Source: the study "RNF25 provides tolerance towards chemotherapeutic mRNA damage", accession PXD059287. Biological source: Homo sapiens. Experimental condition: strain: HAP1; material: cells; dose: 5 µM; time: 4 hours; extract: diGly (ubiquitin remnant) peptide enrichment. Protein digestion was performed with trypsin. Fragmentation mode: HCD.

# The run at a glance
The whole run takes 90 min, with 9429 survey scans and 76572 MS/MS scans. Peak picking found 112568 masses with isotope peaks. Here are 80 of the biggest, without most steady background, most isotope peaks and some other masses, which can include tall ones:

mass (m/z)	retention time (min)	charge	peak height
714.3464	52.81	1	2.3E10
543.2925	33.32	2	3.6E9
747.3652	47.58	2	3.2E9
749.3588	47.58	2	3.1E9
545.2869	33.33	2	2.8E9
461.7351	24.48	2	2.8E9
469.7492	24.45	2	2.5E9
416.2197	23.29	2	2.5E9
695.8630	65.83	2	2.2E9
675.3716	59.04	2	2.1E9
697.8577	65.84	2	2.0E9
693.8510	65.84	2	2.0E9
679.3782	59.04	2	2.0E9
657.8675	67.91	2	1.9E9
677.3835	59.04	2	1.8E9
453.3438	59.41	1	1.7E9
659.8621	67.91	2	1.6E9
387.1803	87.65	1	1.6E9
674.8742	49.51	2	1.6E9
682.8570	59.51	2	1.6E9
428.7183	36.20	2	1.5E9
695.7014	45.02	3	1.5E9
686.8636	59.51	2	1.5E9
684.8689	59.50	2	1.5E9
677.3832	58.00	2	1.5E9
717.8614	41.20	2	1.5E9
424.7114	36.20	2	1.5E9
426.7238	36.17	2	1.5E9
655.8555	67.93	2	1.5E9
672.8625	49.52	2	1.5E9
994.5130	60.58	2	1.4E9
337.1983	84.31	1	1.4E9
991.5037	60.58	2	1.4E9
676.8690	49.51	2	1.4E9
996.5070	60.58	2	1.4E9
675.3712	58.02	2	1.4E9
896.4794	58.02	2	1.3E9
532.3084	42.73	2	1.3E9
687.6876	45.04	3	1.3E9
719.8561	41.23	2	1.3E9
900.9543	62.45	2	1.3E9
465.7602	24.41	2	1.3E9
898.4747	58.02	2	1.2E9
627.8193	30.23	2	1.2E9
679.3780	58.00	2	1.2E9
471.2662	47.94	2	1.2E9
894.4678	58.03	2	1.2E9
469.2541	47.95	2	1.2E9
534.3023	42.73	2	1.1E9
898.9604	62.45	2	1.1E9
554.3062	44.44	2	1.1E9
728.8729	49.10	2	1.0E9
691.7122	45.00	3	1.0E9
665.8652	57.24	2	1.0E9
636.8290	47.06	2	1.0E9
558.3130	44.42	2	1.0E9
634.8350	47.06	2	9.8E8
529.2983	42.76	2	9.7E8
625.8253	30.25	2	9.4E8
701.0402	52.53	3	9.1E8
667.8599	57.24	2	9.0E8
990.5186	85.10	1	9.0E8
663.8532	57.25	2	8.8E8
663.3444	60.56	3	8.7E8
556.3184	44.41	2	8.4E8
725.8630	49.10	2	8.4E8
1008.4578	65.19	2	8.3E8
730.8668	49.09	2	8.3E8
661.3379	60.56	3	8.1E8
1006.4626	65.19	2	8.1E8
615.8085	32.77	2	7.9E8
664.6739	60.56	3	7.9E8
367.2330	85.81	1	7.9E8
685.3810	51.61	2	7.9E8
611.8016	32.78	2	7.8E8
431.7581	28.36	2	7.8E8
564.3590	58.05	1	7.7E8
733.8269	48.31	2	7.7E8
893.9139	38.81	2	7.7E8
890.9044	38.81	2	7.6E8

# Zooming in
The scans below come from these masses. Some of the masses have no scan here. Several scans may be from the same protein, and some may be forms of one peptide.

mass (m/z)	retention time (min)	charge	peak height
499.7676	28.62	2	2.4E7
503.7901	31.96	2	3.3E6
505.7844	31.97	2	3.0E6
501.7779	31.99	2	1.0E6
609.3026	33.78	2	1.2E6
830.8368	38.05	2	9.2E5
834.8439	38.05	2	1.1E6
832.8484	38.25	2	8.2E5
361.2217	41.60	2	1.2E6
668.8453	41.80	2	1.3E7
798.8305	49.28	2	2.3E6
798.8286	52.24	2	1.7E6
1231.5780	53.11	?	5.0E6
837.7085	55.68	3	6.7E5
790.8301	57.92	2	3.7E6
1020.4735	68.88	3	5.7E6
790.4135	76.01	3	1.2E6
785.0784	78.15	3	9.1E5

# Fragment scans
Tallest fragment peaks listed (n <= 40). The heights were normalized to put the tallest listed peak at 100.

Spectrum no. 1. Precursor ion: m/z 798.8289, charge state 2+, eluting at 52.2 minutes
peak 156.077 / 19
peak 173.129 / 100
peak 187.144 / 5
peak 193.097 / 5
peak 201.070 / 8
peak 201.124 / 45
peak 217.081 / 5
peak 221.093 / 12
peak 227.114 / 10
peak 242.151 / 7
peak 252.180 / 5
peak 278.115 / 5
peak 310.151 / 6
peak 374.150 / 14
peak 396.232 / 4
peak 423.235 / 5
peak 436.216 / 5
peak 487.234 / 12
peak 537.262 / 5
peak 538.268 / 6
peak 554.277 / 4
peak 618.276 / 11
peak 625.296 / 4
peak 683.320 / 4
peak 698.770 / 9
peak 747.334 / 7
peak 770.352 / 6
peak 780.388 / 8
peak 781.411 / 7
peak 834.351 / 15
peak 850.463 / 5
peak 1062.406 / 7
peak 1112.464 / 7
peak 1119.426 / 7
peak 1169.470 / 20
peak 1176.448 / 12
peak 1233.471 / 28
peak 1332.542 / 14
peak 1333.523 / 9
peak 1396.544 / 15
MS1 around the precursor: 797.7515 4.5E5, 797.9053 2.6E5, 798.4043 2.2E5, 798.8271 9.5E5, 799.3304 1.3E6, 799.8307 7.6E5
ID: TVYGGGC[+125.0477]SEMLM[+15.9949]AH (confidence 90%)
Identified fragments:
y1: 156.077
a2: 173.129
internal YG-CO: 193.097
b2: 201.124
internal SE: 217.081
internal YG: 221.093
y2: 227.114
internal YGG: 278.115
y3-CH4SO: 310.151
y3: 374.150
y4-CH4SO: 423.235
y4: 487.234
y5-CH4SO: 554.277
y5: 618.276
y6-CH4SO: 683.320
y12^2: 698.770
y7-CH4SO: 770.352
y7: 834.351
y8: 1062.406
y9: 1119.426
y11-CH4SO: 1169.470
y10: 1176.448
y11: 1233.471
y12-CH4SO: 1332.542
y12: 1396.544

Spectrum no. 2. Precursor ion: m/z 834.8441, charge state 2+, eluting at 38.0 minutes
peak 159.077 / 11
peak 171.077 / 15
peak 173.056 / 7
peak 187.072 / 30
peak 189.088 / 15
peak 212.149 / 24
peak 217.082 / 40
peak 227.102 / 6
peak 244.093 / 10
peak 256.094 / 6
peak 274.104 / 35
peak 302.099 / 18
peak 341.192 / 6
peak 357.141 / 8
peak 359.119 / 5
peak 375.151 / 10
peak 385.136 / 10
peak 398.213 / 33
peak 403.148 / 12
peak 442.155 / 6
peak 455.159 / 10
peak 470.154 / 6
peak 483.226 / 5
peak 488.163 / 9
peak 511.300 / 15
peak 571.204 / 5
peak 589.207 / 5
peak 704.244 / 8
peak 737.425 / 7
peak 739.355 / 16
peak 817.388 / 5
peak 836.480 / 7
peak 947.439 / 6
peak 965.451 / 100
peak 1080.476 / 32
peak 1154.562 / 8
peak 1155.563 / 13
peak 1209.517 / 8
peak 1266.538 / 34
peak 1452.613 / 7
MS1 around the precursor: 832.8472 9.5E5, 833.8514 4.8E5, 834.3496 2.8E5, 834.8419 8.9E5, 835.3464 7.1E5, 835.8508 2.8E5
ID: TDGEGEDPEC[+125.0477]LGEGK[+8.0142] (confidence 90%)
Identified fragments:
internal GE-CO: 159.077
internal DG: 173.056
internal GE: 187.072
a2: 189.088
y2: 212.149
b2: 217.082
internal PE: 227.102
internal GEG: 244.093
b3-H2O: 256.094
b3: 274.104
internal DGE: 302.099
y3: 341.192
internal DGEG: 359.119
a4: 375.151
b4-H2O: 385.136
y4: 398.213
b4: 403.148
b5-H2O: 442.155
internal PEC[+125.0477]: 455.159
y8^2: 483.226
y5: 511.300
b6-H2O: 571.204
b6: 589.207
b7: 704.244
y6: 739.355
y8-H2O: 947.439
y8: 965.451
y9: 1080.476
y10: 1209.517
y11: 1266.538
y13: 1452.613

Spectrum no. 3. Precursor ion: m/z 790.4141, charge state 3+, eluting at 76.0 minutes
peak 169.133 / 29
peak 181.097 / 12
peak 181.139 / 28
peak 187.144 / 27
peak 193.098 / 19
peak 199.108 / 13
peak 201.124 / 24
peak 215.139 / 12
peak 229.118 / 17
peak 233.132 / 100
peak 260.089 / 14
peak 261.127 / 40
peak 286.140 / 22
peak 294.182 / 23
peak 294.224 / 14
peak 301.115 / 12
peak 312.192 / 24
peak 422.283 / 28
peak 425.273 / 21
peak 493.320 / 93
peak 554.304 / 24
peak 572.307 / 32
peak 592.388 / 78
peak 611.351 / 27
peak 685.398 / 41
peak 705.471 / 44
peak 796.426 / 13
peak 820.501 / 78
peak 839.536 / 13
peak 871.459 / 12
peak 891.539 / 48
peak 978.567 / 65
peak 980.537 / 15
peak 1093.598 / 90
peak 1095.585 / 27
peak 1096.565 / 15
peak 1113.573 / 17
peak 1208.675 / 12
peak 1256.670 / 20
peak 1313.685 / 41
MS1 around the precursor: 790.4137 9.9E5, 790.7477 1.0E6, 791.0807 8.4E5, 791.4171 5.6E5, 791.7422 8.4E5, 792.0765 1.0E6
ID: M[Oxidation]LPTIIADNAGYDSADLVAQLR[Label:13C(6)] (confidence 99%)
Identified fragments:
internal PT-H2O: 181.097
y1: 181.139
internal TI-CO: 187.144
internal PT: 199.108
internal DL-CO: 201.124
internal TI: 215.139
internal DL: 229.118
a2: 233.132
b2: 261.127
b3-CH4SO: 294.182
y2: 294.224
internal ADN: 301.115
internal LPT: 312.192
y3: 422.283
y4: 493.320
b5-H2O: 554.304
b5: 572.307
y5: 592.388
b6: 685.398
y6: 705.471
y7: 820.501
b8: 871.459
y8: 891.539
y9: 978.567
y10: 1093.598
b11: 1113.573
y11: 1256.670
y12: 1313.685

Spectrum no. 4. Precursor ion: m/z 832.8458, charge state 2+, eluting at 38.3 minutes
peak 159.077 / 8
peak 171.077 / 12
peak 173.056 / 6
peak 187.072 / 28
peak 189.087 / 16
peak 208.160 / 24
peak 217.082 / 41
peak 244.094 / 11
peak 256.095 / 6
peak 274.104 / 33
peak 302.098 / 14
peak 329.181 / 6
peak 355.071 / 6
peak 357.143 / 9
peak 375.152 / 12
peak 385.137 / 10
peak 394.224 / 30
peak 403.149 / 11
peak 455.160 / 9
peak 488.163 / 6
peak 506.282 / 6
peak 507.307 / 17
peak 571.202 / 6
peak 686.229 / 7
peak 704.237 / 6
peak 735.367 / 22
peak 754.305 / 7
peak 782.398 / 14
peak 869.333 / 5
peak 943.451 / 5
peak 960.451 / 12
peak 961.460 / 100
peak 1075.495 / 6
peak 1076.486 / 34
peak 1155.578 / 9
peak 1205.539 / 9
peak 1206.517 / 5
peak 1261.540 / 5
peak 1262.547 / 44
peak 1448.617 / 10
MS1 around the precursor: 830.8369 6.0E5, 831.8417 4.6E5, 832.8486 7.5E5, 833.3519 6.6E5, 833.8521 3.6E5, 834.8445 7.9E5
Relative to scan 2, this peptide measures about 4.00 Da lighter. Shared peaks include scan 2's b2, b3, b4 and b7. Moved by the same mass: scan 2's y4 to 394.224, y5 to 507.307, y6 to 735.367, y8 to 961.460, y9 to 1076.486.
ID: TDGEGEDPEC[+125.0477]LGEGK[+4.0251] (confidence 90%)
Identified fragments:
internal GE-CO: 159.077
internal DG: 173.056
internal GE: 187.072
a2: 189.087
y2: 208.160
b2: 217.082
internal GEG: 244.094
b3-H2O: 256.095
b3: 274.104
internal DGE: 302.098
a4: 375.152
b4-H2O: 385.137
y4: 394.224
b4: 403.149
internal PEC[+125.0477]: 455.160
y5: 507.307
b6-H2O: 571.202
b7-H2O: 686.229
b7: 704.237
y6: 735.367
internal PEC[+125.0477]LGE: 754.305
y8-H2O: 943.451
y8: 961.460
y9: 1076.486
y10: 1205.539
y11: 1262.547
y13: 1448.617

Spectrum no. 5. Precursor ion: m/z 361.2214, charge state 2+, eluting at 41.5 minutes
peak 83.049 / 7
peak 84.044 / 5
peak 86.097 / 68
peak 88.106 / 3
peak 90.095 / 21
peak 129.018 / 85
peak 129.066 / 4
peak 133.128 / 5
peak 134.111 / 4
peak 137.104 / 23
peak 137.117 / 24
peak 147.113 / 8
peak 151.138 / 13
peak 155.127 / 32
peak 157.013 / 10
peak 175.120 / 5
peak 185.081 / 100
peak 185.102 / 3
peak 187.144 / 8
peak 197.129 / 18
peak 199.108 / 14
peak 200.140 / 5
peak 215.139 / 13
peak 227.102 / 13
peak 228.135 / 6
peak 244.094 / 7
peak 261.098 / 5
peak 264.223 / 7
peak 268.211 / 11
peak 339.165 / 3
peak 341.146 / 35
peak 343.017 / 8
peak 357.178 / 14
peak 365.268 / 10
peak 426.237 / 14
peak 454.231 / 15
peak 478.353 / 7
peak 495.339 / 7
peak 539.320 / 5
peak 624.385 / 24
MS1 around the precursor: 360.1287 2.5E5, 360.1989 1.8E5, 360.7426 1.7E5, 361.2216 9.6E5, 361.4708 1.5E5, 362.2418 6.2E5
ID: GGEPLLK[Label:13C(6)15N(2)] (confidence 95%)
Identified fragments:
E-H2O immonium: 84.044
L/I immonium: 86.097
y1-H2O: 137.117
y1: 155.127
b3: 244.094
y2: 268.211
b4: 341.146
a5: 426.237
b5: 454.231
y4: 478.353

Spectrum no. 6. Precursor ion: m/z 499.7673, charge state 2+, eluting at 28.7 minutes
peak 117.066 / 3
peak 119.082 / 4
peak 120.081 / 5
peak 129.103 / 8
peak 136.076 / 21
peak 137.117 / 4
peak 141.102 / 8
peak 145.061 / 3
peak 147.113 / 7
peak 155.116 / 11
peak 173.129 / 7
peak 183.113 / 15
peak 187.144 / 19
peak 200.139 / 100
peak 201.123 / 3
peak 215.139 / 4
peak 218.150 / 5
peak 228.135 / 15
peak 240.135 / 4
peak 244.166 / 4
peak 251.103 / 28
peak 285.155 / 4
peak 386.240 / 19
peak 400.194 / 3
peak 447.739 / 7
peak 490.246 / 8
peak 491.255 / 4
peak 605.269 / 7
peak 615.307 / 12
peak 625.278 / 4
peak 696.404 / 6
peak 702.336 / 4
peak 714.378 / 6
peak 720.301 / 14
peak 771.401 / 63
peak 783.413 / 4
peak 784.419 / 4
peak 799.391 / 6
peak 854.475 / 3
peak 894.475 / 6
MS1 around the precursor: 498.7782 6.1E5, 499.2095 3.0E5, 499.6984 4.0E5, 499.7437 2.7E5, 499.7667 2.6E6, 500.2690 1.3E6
ID: NIGVDNPAAK (confidence 99%)
Identified fragments:
y1-H2O: 129.103
y1: 147.113
a2: 200.139
y2-NH3: 201.123
y2: 218.150
b2: 228.135
internal PAA: 240.135
b3: 285.155
y4: 386.240
precursor-NH3^2: 491.255
y6: 615.307
y7: 714.378
y8: 771.401

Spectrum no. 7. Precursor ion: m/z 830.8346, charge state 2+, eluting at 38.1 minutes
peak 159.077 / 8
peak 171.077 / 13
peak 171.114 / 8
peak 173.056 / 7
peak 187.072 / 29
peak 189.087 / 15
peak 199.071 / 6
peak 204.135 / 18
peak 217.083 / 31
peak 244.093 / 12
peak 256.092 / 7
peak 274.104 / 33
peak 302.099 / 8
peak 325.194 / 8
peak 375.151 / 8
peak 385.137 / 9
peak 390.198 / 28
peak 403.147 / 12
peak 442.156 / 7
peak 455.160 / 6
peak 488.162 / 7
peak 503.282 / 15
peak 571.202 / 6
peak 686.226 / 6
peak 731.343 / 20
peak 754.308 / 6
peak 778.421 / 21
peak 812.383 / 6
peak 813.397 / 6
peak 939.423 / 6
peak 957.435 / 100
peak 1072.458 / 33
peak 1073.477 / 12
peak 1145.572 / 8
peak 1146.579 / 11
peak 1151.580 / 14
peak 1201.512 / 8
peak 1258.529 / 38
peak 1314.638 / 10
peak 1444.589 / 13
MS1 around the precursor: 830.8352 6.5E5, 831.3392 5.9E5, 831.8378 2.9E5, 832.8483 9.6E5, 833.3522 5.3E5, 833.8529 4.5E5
Against scan 4, this peptide measures about 4.02 Da lighter. The peaks in common include scan 4's b2, b3 and b4. Moved by the same mass: that scan's y2 to 204.135, y4 to 390.198, y5 to 503.282, y6 to 731.343, y8 to 957.435.
ID: TDGEGEDPEC[+125.0477]LGEGK (confidence 90%)
Identified fragments:
internal GE-CO: 159.077
internal LG: 171.114
internal DG: 173.056
internal GE: 187.072
a2: 189.087
b2-H2O: 199.071
y2: 204.135
b2: 217.083
internal GEG: 244.093
b3-H2O: 256.092
b3: 274.104
internal DGE: 302.099
a4: 375.151
b4-H2O: 385.137
y4: 390.198
b4: 403.147
b5-H2O: 442.156
internal PEC[+125.0477]: 455.160
y5: 503.282
b6-H2O: 571.202
b7-H2O: 686.226
y6: 731.343
internal PEC[+125.0477]LGE: 754.308
y8-H2O: 939.423
y8: 957.435
y9: 1072.458
y10: 1201.512
y11: 1258.529
y13: 1444.589

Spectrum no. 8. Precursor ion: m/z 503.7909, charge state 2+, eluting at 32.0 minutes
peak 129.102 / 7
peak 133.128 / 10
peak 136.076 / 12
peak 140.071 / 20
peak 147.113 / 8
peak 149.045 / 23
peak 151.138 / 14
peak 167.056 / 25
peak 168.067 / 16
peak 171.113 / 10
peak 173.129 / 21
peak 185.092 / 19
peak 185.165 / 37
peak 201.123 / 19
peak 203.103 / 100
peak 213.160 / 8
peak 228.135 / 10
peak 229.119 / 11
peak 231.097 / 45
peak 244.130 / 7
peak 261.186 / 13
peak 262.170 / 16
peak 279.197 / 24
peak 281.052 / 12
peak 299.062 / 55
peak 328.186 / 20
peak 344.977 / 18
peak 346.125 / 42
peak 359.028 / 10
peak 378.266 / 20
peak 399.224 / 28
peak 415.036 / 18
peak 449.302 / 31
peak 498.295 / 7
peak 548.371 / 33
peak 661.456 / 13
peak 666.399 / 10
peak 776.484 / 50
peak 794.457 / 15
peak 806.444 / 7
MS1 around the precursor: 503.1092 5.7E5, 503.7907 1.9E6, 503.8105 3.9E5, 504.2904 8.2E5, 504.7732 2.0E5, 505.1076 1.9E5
ID: TEDIVAVQK[Label:2H(4)] (confidence 99%)
Identified fragments:
y1-H2O: 133.128
y1: 151.138
internal VA: 171.113
internal IV-CO: 185.165
internal DI-CO: 201.123
a2: 203.103
internal IV: 213.160
internal VQ: 228.135
internal DI: 229.119
b2: 231.097
y2-H2O: 261.186
y2-NH3: 262.170
y2: 279.197
internal DIV: 328.186
b3: 346.125
y3: 378.266
internal DIVA: 399.224
y4: 449.302
y5: 548.371
y6: 661.456
y7: 776.484

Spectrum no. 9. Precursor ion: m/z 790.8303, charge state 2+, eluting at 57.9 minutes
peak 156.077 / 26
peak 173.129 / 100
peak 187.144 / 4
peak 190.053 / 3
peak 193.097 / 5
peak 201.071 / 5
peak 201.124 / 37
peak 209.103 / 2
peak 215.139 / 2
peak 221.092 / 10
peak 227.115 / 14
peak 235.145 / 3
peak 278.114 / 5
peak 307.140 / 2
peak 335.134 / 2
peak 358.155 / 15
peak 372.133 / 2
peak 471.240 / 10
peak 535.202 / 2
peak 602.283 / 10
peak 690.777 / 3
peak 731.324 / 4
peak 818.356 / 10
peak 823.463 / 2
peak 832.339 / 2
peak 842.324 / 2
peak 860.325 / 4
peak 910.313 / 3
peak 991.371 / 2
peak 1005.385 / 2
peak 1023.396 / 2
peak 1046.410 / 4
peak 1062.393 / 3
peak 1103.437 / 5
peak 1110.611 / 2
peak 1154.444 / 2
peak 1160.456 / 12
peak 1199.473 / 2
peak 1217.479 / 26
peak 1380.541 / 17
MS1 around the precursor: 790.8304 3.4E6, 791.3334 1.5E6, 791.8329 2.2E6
Compared with scan 1, the neutral mass is about 16.00 Da lighter. Recurring here: that scan's b2, y1 and y2. Moved by the same mass: that scan's y3 to 358.155, y4 to 471.240, y5 to 602.283, y7 to 818.356, y8 to 1046.410.
ID: TVYGGGC[+125.0477]SEMLMAH (confidence 90%)
Identified fragments:
y1: 156.077
a2: 173.129
internal YG-CO: 193.097
b2: 201.124
y2-H2O: 209.103
internal YG: 221.092
y2: 227.115
internal YGG: 278.114
internal YGGG: 335.134
y3: 358.155
y4: 471.240
y5: 602.283
y12^2: 690.777
y6: 731.324
y7: 818.356
b8-H2O: 832.339
y8: 1046.410
y9: 1103.437
y10: 1160.456
y11-H2O: 1199.473
y11: 1217.479
y12: 1380.541

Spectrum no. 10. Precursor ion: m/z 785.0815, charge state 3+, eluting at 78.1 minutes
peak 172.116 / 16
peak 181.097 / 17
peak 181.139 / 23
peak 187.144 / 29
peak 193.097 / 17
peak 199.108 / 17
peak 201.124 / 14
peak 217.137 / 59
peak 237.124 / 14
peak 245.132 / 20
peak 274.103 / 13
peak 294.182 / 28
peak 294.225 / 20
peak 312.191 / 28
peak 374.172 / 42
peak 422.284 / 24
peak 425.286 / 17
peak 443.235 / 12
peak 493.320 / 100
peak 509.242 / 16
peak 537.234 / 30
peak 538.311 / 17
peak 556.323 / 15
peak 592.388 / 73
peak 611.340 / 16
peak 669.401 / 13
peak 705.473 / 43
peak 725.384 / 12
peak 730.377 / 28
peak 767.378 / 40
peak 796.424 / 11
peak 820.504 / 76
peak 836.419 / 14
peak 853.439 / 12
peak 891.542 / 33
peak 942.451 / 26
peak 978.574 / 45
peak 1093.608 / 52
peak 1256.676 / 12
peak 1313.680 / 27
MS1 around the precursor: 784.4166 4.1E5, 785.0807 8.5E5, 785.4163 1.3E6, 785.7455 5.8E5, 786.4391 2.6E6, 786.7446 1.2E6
Relative to scan 3, the neutral mass is about 16.00 Da lighter. Recurring here: scan 3's y5, y6, y7, y8, y9, y10, y11 and y12. Shifted by that mass: that scan's b2 to 245.132, b5 to 556.323, b6 to 669.401.
ID: MLPTIIADNAGYDSADLVAQLR[Label:13C(6)] (confidence 99%)
Identified fragments:
internal PT-H2O: 181.097
y1: 181.139
internal PT: 199.108
a2: 217.137
b2: 245.132
internal DSA: 274.103
internal LPT-H2O: 294.182
y2: 294.225
internal LPT: 312.191
y3: 422.284
b4: 443.235
y4: 493.320
b5-H2O: 538.311
b5: 556.323
y5: 592.388
internal PTIIAD: 611.340
b6: 669.401
y6: 705.473
y7: 820.504
y8: 891.542
y9: 978.574
y10: 1093.608
y11: 1256.676
y12: 1313.680

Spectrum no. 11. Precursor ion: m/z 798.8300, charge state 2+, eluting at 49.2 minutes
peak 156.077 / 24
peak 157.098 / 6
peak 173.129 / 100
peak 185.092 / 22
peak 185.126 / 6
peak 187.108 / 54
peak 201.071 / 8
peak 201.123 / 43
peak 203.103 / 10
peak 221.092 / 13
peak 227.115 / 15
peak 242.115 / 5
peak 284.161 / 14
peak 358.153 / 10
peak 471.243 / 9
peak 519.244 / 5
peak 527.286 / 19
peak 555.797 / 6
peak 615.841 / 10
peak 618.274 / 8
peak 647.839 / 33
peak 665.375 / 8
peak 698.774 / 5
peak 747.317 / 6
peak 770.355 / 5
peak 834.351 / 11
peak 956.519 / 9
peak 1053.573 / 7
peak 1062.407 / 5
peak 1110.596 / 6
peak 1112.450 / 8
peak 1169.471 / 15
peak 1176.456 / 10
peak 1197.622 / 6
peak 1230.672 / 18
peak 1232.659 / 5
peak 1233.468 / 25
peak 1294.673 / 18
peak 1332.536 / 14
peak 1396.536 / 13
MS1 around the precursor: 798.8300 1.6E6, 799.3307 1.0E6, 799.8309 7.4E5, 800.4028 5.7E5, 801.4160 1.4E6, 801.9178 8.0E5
Same precursor as scan 1, but 3 min earlier. A modification may sit on another residue here, which would move the fragments between the two sites. Recurring here: scan 1's y2, y5, y7, y8, y10, y11, y12 and y12^2.
ID: TVYGGGC[+125.0477]SEM[+15.9949]LMAH (confidence 90%)
Identified fragments:
y1: 156.077
a2: 173.129
b2: 201.123
internal YG: 221.092
y2: 227.115
y3: 358.153
y4: 471.243
y5: 618.274
y12^2: 698.774
y6: 747.317
y7-CH4SO: 770.355
y7: 834.351
y8: 1062.407
y10-CH4SO: 1112.450
y11-CH4SO: 1169.471
y10: 1176.456
y11: 1233.468
y12-CH4SO: 1332.536
y12: 1396.536

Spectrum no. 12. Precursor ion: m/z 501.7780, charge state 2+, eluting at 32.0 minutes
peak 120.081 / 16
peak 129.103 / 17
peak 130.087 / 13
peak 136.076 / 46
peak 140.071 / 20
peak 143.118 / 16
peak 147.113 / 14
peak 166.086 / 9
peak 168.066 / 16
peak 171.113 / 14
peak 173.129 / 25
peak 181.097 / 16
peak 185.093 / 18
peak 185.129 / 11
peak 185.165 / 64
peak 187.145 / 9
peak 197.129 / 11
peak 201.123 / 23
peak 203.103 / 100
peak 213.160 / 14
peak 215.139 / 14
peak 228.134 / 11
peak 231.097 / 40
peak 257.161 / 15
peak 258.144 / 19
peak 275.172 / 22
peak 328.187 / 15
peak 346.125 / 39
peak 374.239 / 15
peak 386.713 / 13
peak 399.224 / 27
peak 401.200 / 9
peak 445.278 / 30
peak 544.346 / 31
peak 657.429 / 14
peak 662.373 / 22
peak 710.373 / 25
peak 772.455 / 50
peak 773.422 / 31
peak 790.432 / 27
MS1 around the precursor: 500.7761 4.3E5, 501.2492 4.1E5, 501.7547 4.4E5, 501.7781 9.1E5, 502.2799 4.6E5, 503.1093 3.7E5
Against scan 8, this peptide measures about 4.03 Da lighter. Shared peaks include that scan's b2 and b3. Shifted by that mass: scan 8's y1 to 147.113, y2 to 275.172, y3 to 374.239, y4 to 445.278, y5 to 544.346.
ID: TEDIVAVQK (confidence 99%)
Identified fragments:
y1-H2O: 129.103
y1-NH3: 130.087
internal VA-CO: 143.118
y1: 147.113
internal VA: 171.113
internal IV-CO: 185.165
a2: 203.103
internal IV: 213.160
internal VQ: 228.134
b2: 231.097
y2-H2O: 257.161
y2-NH3: 258.144
y2: 275.172
internal DIV: 328.187
b3: 346.125
y3: 374.239
internal DIVA: 399.224
y4: 445.278
y5: 544.346
y6: 657.429
b7-H2O: 710.373
y7: 772.455

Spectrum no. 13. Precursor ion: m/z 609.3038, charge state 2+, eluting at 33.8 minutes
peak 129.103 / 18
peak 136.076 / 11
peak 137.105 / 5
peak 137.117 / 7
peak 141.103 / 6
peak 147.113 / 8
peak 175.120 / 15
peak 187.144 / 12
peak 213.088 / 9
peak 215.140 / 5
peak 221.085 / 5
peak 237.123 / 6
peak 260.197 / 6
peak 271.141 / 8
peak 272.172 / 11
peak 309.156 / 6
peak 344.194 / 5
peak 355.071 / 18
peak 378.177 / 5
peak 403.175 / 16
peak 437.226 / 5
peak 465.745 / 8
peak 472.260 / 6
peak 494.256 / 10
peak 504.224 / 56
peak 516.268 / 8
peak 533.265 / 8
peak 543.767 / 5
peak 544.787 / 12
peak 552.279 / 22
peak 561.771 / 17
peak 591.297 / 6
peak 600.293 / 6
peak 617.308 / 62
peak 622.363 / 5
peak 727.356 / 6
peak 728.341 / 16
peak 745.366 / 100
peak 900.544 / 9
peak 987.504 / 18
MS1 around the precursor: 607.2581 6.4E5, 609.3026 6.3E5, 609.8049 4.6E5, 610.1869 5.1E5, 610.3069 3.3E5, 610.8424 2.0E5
ID: [+42.0106]-STK[+114.0429]QITC[+125.0477]R (confidence 90%)
Identified fragments:
y1: 175.120
internal IT-CO: 187.144
b2-H2O: 213.088
internal IT: 215.140
y4^2: 309.156
internal TK[+114.0429]: 344.194
y2: 403.175
y6^2: 494.256
y3: 504.224
precursor-H2O^2: 600.293
y4: 617.308
y5-H2O: 727.356
y5-NH3: 728.341
y5: 745.366
y6: 987.504

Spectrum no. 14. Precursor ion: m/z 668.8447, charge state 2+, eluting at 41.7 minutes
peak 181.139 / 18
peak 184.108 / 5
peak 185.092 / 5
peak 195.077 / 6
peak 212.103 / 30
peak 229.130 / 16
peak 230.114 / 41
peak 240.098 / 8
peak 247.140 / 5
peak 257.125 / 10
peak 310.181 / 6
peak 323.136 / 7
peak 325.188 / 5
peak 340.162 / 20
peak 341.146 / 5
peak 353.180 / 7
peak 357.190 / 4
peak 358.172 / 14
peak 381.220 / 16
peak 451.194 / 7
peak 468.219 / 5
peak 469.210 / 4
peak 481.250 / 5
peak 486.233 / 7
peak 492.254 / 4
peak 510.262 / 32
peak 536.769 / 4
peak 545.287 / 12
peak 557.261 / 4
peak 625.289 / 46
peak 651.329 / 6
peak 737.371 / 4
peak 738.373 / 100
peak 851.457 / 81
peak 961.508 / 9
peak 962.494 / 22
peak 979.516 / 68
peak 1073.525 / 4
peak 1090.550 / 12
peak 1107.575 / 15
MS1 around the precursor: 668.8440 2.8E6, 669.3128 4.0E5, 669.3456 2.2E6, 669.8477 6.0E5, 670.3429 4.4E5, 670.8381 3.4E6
ID: GATQQILDEAER[Label:13C(6)] (confidence 99%)
Identified fragments:
y1: 181.139
b3-H2O: 212.103
internal QQ-CO: 229.130
b3: 230.114
internal QQ: 257.125
y2: 310.181
b4-H2O: 340.162
b4-NH3: 341.146
b4: 358.172
y3: 381.220
b5-H2O: 468.219
b5-NH3: 469.210
b5: 486.233
y4-H2O: 492.254
y4: 510.262
y9-H2O^2: 545.287
y5: 625.289
y6: 738.373
y7: 851.457
y8-H2O: 961.508
y8-NH3: 962.494
y8: 979.516
y9-NH3: 1090.550
y9: 1107.575

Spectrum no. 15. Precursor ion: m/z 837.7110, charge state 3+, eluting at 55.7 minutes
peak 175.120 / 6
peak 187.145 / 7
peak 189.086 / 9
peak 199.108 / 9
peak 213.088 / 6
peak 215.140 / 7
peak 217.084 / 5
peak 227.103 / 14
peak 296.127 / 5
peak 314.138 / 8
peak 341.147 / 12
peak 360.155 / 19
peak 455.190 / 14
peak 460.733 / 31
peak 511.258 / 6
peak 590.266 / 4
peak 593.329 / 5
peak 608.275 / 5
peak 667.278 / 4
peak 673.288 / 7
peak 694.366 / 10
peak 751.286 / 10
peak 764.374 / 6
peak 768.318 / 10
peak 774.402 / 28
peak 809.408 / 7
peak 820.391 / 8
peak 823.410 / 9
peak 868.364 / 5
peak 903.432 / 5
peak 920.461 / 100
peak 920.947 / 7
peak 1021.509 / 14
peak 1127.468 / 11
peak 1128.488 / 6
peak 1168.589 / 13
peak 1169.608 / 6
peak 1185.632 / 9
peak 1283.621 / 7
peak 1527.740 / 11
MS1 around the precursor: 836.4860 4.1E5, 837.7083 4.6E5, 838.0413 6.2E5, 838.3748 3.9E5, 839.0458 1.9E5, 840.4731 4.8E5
ID: DTPENNPDTPFDFTPENYK[GG]R (confidence 99%)
Identified fragments:
y1: 175.120
a2: 189.086
internal TP: 199.108
internal PD: 213.088
b2: 217.084
internal PE: 227.103
b3-H2O: 296.127
b3: 314.138
internal PEN: 341.147
internal PFD: 360.155
internal PENN: 455.190
y6^2: 460.733
y7^2: 511.258
internal PFDFT: 608.275
internal PDTPFD: 673.288
y4: 694.366
b7-NH3: 751.286
y11^2: 764.374
b7: 768.318
y5: 823.410
y6-NH3: 903.432
y6: 920.461
y14^2: 920.947
y7: 1021.509
y8: 1168.589
y9: 1283.621
y11: 1527.740

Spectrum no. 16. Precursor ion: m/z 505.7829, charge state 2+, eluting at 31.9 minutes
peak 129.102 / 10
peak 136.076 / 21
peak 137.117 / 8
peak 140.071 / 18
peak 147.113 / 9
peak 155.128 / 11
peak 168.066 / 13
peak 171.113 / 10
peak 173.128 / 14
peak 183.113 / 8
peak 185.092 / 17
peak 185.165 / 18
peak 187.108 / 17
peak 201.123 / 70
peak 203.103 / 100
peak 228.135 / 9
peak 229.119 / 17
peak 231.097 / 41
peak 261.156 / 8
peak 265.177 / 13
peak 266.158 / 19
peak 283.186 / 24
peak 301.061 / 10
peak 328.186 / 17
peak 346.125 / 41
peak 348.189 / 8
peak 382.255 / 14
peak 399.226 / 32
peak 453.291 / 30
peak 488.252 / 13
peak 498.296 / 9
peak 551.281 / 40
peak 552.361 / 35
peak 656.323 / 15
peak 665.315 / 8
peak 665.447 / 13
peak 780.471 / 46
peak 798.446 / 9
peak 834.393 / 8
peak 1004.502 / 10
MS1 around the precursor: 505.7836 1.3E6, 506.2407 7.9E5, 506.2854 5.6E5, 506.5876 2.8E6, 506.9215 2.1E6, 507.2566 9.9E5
Relative to scan 12, the neutral mass is about 8.01 Da heavier. Recurring here: scan 12's b2 and b3. Moved by the same mass: that scan's y1 to 155.128, y2 to 283.186, y3 to 382.255, y4 to 453.291, y5 to 552.361.
ID: TEDIVAVQK[Label:13C(6)15N(2)] (confidence 99%)
Identified fragments:
y1-H2O: 137.117
y1: 155.128
internal VA: 171.113
internal DI-CO: 201.123
a2: 203.103
internal VQ: 228.135
internal DI: 229.119
b2: 231.097
y2-H2O: 265.177
y2-NH3: 266.158
y2: 283.186
internal DIV: 328.186
b3: 346.125
y3: 382.255
internal DIVA: 399.226
y4: 453.291
y5: 552.361
y6: 665.447
y7: 780.471

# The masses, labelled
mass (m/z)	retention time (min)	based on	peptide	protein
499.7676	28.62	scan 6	NIGVDNPAAK	CCT2
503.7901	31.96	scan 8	TEDIVAVQK[Label:2H(4)]	MME
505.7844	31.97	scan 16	TEDIVAVQK[Label:13C(6)15N(2)]	MME
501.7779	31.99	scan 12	TEDIVAVQK	MME
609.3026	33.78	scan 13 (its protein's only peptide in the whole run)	[+42.0106]-STK[+114.0429]QITC[+125.0477]R	MKRN2 (rests on one peptide)
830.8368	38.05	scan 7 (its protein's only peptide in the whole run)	TDGEGEDPEC[+125.0477]LGEGK	IRGQ (rests on one peptide)
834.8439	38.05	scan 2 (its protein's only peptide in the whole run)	TDGEGEDPEC[+125.0477]LGEGK[+8.0142]	IRGQ (rests on one peptide)
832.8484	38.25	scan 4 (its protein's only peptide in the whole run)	TDGEGEDPEC[+125.0477]LGEGK[+4.0251]	IRGQ (rests on one peptide)
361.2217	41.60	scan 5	GGEPLLK[Label:13C(6)15N(2)]	MME
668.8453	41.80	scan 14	GATQQILDEAER[Label:13C(6)]	CCT2
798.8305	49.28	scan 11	TVYGGGC[+125.0477]SEM[+15.9949]LMAH	CCT2
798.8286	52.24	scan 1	TVYGGGC[+125.0477]SEMLM[+15.9949]AH	CCT2
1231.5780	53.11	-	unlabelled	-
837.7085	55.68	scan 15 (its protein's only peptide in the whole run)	DTPENNPDTPFDFTPENYK[GG]R	NDUFV2 (rests on one peptide)
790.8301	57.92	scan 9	TVYGGGC[+125.0477]SEMLMAH	CCT2
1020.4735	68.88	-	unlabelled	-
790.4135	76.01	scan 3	M[Oxidation]LPTIIADNAGYDSADLVAQLR[Label:13C(6)]	CCT2
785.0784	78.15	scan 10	MLPTIIADNAGYDSADLVAQLR[Label:13C(6)]	CCT2

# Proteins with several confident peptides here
- Scans 1, 3, 6, 9, 10, 11 and 14: 4 peptides of T-complex protein 1 subunit beta (CCT2, P78371). These scans cover residues 73-82, 377-388, 406-419 and 445-466 of its 535 residues.
- Scans 5, 8, 12 and 16: 2 peptides of Neprilysin (MME, P08473). These scans cover residues 127-135 and 153-159 of its 750 residues.